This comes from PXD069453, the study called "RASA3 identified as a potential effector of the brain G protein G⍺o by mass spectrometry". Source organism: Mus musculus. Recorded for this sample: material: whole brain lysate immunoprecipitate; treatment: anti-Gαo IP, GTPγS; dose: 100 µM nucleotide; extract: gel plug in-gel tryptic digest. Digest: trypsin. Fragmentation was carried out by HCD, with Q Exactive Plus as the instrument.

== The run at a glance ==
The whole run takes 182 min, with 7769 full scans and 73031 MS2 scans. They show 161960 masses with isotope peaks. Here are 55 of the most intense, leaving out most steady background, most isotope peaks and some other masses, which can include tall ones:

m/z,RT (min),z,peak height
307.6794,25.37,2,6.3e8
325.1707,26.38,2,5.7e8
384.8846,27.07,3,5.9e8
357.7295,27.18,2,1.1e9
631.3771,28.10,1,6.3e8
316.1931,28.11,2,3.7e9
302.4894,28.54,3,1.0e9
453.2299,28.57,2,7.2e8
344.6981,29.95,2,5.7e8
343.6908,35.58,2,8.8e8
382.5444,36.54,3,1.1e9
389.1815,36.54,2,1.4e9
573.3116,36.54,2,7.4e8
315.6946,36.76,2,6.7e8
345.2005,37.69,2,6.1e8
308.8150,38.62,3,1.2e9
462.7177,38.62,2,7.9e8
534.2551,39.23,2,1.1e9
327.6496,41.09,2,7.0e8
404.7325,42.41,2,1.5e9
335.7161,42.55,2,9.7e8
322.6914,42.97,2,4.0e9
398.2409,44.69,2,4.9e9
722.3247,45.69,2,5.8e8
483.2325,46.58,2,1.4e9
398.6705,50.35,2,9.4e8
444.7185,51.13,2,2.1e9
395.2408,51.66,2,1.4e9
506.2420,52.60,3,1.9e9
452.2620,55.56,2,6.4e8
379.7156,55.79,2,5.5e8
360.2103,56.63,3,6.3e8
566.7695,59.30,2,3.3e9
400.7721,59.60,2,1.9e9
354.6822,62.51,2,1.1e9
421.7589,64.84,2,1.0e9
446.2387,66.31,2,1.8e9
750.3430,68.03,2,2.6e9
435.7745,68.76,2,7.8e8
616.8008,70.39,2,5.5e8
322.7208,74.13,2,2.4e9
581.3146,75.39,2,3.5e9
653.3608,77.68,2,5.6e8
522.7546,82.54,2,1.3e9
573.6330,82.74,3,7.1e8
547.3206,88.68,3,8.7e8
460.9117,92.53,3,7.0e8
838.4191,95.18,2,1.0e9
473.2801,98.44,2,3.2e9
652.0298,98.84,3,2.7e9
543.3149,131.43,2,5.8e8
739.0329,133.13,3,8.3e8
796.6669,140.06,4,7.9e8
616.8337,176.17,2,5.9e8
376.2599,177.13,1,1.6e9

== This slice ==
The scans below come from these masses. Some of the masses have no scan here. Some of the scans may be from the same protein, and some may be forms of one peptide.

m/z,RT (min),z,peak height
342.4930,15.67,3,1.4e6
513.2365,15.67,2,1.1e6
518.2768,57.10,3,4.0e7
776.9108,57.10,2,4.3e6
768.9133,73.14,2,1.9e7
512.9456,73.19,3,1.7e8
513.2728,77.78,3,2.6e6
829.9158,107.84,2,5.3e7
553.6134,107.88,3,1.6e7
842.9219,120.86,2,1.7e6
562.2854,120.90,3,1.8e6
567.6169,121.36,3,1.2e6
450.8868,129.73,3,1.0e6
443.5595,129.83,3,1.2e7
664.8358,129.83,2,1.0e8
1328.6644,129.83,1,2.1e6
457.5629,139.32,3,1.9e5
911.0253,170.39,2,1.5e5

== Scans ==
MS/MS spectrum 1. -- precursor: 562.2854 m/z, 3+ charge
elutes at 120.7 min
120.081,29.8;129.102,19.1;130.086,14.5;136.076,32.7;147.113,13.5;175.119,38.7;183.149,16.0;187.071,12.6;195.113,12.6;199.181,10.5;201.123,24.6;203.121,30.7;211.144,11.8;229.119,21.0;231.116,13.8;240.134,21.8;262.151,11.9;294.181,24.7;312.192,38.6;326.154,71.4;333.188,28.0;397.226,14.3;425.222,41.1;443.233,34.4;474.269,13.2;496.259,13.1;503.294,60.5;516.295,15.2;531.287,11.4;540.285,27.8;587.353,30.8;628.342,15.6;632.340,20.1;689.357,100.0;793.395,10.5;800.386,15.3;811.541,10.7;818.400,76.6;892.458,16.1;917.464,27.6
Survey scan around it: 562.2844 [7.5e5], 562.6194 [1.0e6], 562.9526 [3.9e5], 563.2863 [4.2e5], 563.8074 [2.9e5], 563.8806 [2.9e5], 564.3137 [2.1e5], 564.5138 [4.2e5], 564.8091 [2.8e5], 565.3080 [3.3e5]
Peak identities: y1 (175.119), y2 (262.151), y3 (333.188), y5 (503.294), y6 (632.340), y7 (689.357), y8 (818.400), y9 (917.464), b2 (211.144), b3 (312.192), b4 (443.233), b5 (540.285), y8-H2O (800.386), b3-H2O (294.181), b4-H2O (425.222), a2 (183.149), internal-EG (187.071), internal-PP (195.113), internal-VE-CO (201.123), internal-MV-CO (203.121), internal-VE (229.119), internal-MV (231.116), internal-MPP (326.154)
Suggested sequence: (+26)-LATMPPMVEGEGLASR 0.90
Source protein: Ankyrin-2 (Ank2, Q8C8R3)

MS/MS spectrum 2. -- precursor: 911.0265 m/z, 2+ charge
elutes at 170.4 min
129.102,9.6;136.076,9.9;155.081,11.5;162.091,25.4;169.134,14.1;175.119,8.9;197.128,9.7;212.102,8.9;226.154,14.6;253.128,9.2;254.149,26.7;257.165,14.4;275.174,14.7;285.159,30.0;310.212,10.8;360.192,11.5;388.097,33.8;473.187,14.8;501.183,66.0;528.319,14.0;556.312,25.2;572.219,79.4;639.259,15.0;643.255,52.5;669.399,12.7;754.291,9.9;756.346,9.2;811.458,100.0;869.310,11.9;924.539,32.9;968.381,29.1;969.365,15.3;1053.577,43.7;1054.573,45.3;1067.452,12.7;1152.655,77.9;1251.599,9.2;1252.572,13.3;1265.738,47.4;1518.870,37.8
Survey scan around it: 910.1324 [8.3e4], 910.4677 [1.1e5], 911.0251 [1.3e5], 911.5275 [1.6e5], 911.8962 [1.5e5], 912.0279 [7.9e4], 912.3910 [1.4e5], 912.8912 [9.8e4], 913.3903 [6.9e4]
Peak identities: y1 (175.119), y7 (811.458), y8 (924.539), y9 (1053.577), y10 (1152.655), y11 (1265.738), y14 (1518.870), b3 (360.192), b5 (556.312), b6 (669.399), b2-H2O (285.159), a1 (162.091), a2 (275.174), a5 (528.319), internal-GP (155.081), internal-PV-CO (169.134), internal-PV (197.128), internal-GPV (254.149), internal-PVI (310.212), y9 13C (1054.573)
Suggested sequence: (ac)-FLGPVIVEIPHFAALR 0.70; alternatively something unlisted 0.30
Source protein: Ankyrin-2 (Ank2, Q8C8R3), if the peptide is right

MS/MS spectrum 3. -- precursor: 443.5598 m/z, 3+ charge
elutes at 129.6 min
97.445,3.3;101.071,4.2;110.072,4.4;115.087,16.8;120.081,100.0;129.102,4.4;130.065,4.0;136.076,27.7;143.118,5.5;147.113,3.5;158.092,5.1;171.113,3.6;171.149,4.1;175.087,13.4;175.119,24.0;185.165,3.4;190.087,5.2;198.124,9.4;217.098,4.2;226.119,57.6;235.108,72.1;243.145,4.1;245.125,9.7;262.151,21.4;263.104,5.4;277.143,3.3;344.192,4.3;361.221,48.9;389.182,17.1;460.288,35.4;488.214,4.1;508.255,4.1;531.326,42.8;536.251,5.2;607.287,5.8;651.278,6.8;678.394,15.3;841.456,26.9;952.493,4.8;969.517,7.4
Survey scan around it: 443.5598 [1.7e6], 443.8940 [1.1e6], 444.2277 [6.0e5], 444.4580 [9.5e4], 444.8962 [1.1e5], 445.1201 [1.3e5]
Peak identities: y1 (175.119), y2 (262.151), y3 (361.221), y4 (460.288), y5 (531.326), y6 (678.394), y7 (841.456), y8 (969.517), b2 (263.104), b4 (488.214), b5 (651.278), y1-NH3 (158.092), y2-NH3 (245.125), y3-NH3 (344.192), y8-NH3 (952.493), a2 (235.108), internal-AV-CO (143.118), internal-AV (171.113), internal-PQ-CO (198.124), internal-PQ (226.119), internal-PQY (389.182), internal-FPQY (536.251), internal-PQYFA (607.287), imm. Q (101.071), imm. F (120.081), imm. Y (136.076)
Suggested sequence: DFPQYFAVVSR 0.99
Source protein: Ankyrin-2 (Ank2, Q8C8R3) (or a close relative)

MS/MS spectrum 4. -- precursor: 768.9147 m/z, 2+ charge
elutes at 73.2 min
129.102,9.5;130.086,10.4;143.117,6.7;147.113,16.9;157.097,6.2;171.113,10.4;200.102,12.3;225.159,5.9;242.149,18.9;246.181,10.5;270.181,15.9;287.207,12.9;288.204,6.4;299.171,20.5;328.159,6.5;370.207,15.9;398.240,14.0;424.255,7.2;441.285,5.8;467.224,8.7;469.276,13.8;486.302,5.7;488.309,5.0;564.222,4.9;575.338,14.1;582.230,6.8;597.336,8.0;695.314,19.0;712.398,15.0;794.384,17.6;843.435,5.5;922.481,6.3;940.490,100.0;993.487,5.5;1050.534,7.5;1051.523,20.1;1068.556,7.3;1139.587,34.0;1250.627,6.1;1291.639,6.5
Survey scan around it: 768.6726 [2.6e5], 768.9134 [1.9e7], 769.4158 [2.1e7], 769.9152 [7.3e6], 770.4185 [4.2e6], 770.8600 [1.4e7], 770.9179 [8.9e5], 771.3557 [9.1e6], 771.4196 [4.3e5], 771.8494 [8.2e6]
Peak identities: y1 (147.113), y2 (246.181), y4 (488.309), y5 (575.338), y6 (712.398), y7 (843.435), y8 (940.490), y9 (1068.556), y10 (1139.587), b2 (157.097), b3 (270.181), b4 (398.240), b5 (469.276), b6 (597.336), b12 (1291.639), y1-NH3 (130.086), y8-H2O (922.481), y9-H2O (1050.534), y9-NH3 (1051.523), y11-NH3 (1250.627), a2 (129.102), a5 (441.285), internal-GL-CO (143.117), internal-GL (171.113), internal-QA (200.102), internal-LQ (242.149), internal-GLQ (299.171), internal-QAQ (328.159), internal-GLQA (370.207), internal-HSEL (467.224), internal-PMHSE (582.230), internal-PMHSEL (695.314)
Suggested sequence: VGLQAQPMHSELVK 0.99
Source protein: Ankyrin-2 (Ank2, Q8C8R3)

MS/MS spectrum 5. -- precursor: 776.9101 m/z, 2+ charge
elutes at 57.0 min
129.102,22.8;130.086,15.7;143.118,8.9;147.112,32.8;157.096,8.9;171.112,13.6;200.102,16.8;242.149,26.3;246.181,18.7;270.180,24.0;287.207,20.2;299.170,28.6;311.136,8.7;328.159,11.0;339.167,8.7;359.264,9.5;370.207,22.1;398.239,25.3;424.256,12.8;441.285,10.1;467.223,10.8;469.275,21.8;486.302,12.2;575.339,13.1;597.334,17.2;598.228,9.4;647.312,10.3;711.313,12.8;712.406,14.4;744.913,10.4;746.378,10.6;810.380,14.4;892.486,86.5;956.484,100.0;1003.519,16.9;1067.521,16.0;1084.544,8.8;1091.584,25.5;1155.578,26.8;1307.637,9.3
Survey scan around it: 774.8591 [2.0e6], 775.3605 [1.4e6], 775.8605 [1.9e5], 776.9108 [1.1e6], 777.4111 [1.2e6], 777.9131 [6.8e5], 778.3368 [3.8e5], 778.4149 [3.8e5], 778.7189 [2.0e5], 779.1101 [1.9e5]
Compared with scan 4, this peptide measures about 15.99 Da heavier. The peaks in common include that scan's b2, b3, b4, b5, b6, y1, y2 and y5. Moved by the same mass: scan 4's b12 to 1307.637, y8 to 956.484, y9 to 1084.544, y10 to 1155.578.
Peak identities: y1 (147.112), y2 (246.181), y3 (359.264), y5 (575.339), y8 (956.484), y9 (1084.544), y10 (1155.578), b2 (157.096), b3 (270.180), b4 (398.239), b5 (469.275), b6 (597.334), b12 (1307.637), y1-NH3 (130.086), y8-CH4SO (892.486), y9-NH3 (1067.521), y10-CH4SO (1091.584), a2 (129.102), p-CH4SO++ (744.913), internal-GL-CO (143.118), internal-GL (171.112), internal-QA (200.102), internal-LQ (242.149), internal-GLQ (299.170), internal-QAQ (328.159), internal-GLQA (370.207), internal-HSEL (467.223), internal-PM(ox)HSE (598.228), internal-PM(ox)HSEL (711.313)
Suggested sequence: VGLQAQPM(ox)HSELVK 0.99
Source protein: Ankyrin-2 (Ank2, Q8C8R3)

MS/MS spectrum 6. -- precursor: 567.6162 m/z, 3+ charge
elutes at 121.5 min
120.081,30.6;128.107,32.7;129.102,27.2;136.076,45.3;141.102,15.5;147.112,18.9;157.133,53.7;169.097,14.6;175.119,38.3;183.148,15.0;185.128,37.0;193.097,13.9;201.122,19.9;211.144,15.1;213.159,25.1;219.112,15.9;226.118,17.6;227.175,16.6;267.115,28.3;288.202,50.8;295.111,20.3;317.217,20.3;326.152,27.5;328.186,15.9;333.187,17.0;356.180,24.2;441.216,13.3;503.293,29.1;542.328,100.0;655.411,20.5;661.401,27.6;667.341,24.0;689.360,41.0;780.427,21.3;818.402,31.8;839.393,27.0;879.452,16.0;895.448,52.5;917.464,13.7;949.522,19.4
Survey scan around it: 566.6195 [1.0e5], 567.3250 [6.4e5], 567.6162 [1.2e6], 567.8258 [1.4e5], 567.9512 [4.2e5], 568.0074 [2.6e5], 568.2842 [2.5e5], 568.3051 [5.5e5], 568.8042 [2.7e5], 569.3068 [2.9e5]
Peak identities: -
Suggested sequence: no reliable match

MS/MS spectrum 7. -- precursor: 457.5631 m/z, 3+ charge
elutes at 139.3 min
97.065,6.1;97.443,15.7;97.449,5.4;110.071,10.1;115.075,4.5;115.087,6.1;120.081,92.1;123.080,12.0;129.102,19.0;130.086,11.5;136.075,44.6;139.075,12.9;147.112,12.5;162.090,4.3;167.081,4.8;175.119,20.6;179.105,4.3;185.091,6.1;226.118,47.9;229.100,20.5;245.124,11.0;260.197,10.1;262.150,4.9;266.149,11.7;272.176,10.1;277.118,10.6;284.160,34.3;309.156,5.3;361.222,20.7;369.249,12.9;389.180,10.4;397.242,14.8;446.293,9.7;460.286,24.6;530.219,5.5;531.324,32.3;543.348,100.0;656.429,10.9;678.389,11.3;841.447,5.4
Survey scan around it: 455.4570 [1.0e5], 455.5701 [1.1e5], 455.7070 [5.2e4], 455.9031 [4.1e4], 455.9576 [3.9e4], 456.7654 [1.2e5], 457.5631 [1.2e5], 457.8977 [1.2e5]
Relative to scan 3, the neutral mass is about 42.01 Da heavier. Recurring here: that scan's y1, y2, y3, y4, y5, y6 and y7. Shifted by that mass: that scan's b4 to 530.219.
Peak identities: y1 (175.119), y2 (262.150), y3 (361.222), y4 (460.286), y5 (531.324), y6 (678.389), y7 (841.447), b4 (530.219), y2-NH3 (245.124), a2 (277.118), internal-PQY (389.180), imm. F (120.081), imm. Y (136.075)
Suggested sequence: (ac)-DFPQYFAVVSR 0.80; alternatively something unlisted 0.20
Source protein: Ankyrin-2 (Ank2, Q8C8R3) (or a close relative), if the peptide is right

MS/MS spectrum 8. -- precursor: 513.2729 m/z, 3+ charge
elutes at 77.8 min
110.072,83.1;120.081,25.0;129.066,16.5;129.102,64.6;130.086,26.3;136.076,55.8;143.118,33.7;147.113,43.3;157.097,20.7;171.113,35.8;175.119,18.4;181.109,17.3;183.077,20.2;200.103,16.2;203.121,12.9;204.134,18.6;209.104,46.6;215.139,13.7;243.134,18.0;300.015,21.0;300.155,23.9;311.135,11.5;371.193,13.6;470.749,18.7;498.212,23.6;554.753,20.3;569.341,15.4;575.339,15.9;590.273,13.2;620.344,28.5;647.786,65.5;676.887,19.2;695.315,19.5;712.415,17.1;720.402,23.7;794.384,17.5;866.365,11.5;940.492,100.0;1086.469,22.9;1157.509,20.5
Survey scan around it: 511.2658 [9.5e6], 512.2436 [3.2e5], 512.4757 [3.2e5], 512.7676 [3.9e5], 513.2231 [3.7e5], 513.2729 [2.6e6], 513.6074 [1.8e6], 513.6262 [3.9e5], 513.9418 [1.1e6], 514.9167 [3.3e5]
Peak identities: y1 (147.113), y5 (575.339), y8 (940.492), y8++ (470.749), b2 (157.097), b11++ (590.273), y1-NH3 (130.086), a2 (129.102), internal-GLQ(deam) (300.155), internal-GLQ(deam)A (371.193), internal-PMHSEL (695.315), imm. H (110.072)
Suggested sequence: VGLQ(deam)AQPMHSELVK 0.45; alternatively VGLQAQ(deam)PMHSELVK 0.40; alternatively something unlisted 0.15
The fragments leave the site open.
Source protein: Ankyrin-2 (Ank2, Q8C8R3)

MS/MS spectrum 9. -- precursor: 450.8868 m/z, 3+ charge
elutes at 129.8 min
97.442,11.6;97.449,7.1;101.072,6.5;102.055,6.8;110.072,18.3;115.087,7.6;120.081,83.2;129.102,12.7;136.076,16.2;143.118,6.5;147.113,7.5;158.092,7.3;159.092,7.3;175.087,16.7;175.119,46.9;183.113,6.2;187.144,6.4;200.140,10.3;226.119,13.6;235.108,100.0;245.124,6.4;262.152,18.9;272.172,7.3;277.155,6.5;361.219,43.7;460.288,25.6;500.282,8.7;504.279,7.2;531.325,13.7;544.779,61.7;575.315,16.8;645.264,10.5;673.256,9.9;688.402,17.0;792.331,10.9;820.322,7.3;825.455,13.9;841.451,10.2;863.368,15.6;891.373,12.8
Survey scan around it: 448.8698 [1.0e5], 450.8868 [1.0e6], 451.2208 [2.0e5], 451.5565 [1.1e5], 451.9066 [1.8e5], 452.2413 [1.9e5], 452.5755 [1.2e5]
Relative to scan 3, this peptide measures about 21.98 Da heavier. Shared peaks include scan 3's y1, y2, y3, y4, y5 and y7. Moved by the same mass: that scan's b5 to 673.256.
Peak identities: y1 (175.119), y2 (262.152), y3 (361.219), y4 (460.288), y5 (531.325), y7 (841.451), b5 (673.256), b6 (820.322), b7 (891.373), y1-NH3 (158.092), y2-NH3 (245.124), a5 (645.264), a6 (792.331), a7 (863.368), internal-PQ (226.119), imm. Q (101.072), imm. F (120.081), imm. Y (136.076)
Suggested sequence: DFPQYFAVVSR, carrying a sodium ion in place of a proton (+21.982 Da) at an undetermined site 0.90
Source protein: Ankyrin-2 (Ank2, Q8C8R3) (or a close relative)

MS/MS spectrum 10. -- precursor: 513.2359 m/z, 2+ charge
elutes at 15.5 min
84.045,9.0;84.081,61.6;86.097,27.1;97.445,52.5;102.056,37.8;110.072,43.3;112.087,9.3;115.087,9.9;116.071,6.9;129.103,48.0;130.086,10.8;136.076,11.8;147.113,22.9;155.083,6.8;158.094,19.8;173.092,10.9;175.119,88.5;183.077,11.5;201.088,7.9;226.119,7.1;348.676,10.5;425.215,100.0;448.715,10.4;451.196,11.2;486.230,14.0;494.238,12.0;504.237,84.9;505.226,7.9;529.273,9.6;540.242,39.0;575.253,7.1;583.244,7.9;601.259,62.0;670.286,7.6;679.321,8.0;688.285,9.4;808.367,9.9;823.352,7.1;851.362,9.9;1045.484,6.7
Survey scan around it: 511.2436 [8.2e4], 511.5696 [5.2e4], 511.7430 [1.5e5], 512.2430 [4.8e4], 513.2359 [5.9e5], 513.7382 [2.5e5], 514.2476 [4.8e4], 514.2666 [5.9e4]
Peak identities: y1 (175.119), y3 (425.215), y4 (540.242), y5++ (348.676), y7++ (448.715), b2 (201.088), b4 (486.230), b5 (601.259), b6 (688.285), b7 (851.362), y1-NH3 (158.094), y5-NH3 (679.321), y6-NH3 (808.367), b2-H2O (183.077), b5-H2O (583.244), b6-H2O (670.286), a1 (102.056), a2 (173.092), imm. E-H2O (84.045), imm. R-NH3 (112.087), imm. Y (136.076)
Suggested sequence: EAERN(deam)SYR 0.99
Source protein: Ankyrin-2 (Ank2, Q8C8R3)

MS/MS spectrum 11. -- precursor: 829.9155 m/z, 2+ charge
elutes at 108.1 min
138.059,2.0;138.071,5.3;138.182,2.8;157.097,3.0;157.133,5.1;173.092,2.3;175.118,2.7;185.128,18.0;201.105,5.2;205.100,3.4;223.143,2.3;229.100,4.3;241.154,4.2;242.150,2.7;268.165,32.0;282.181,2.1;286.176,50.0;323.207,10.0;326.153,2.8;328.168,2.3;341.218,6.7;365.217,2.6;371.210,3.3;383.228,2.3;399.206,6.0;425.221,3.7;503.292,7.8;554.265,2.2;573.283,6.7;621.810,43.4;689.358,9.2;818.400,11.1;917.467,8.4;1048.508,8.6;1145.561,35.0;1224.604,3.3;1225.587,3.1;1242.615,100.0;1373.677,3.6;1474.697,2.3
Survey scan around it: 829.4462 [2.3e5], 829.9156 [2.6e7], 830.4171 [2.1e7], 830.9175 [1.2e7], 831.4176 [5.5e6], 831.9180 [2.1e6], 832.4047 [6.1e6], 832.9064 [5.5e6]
Relative to scan 1, the neutral mass is about 26.02 Da lighter. Recurring here: scan 1's y1, y5, y7, y8 and y9. Shifted by that mass: that scan's b2 to 185.128, b3 to 286.176.
Peak identities: y1 (175.118), y5 (503.292), y7 (689.358), y8 (818.400), y9 (917.467), y10 (1048.508), y11 (1145.561), y11++ (573.283), y12 (1242.615), y12++ (621.810), y14 (1474.697), b2 (185.128), b3 (286.176), y12-H2O (1224.604), y12-NH3 (1225.587), b3-H2O (268.165), b4-H2O (399.206), a2 (157.133), internal-AT (173.092), internal-MP-CO (201.105), internal-MP (229.100), internal-GLA (242.150), internal-MPP (326.153), internal-PMV (328.168), internal-PPMV (425.221), internal-PPMVE (554.265)
Suggested sequence: LATMPPMVEGEGLASR 0.99
Source protein: Ankyrin-2 (Ank2, Q8C8R3)

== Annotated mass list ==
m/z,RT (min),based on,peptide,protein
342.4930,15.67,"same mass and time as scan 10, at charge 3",EAERN(deam)SYR,Ank2
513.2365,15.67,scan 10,EAERN(deam)SYR,Ank2
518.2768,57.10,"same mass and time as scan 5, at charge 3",VGLQAQPM(ox)HSELVK,Ank2
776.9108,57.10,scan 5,VGLQAQPM(ox)HSELVK,Ank2
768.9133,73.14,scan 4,VGLQAQPMHSELVK,Ank2
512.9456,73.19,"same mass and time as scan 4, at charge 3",VGLQAQPMHSELVK,Ank2
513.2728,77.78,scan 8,VGLQ(deam)AQPMHSELVK (site uncertain),Ank2
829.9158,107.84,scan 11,LATMPPMVEGEGLASR,Ank2
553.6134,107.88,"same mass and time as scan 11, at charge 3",LATMPPMVEGEGLASR,Ank2
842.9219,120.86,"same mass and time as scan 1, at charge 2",(+26)-LATMPPMVEGEGLASR,Ank2
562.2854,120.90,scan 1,(+26)-LATMPPMVEGEGLASR,Ank2
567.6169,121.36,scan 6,no label,-
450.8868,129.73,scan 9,"DFPQYFAVVSR plus a sodium ion in place of a proton (+21.982 Da), site not determined",Ank2 (or a close relative)
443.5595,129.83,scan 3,DFPQYFAVVSR,Ank2 (or a close relative)
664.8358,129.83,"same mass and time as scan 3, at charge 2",DFPQYFAVVSR,Ank2 (or a close relative)
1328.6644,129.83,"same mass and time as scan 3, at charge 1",DFPQYFAVVSR,Ank2 (or a close relative)
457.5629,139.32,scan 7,(ac)-DFPQYFAVVSR (uncertain),"Ank2 (or a close relative), if the peptide is right"
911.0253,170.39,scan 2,(ac)-FLGPVIVEIPHFAALR (uncertain),"Ank2, if the peptide is right"

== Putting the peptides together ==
- Scans 1, 3, 4, 5, 8, 9, 10 and 11: 4 peptides of Ankyrin-2 (Ank2, Q8C8R3). These scans cover residues 939-946, 1014-1029, 1113-1123 and 1161-1174 of its 3898 residues. 1 of the peptides could also come from a close relative. Scans 2 and 7 may belong here too.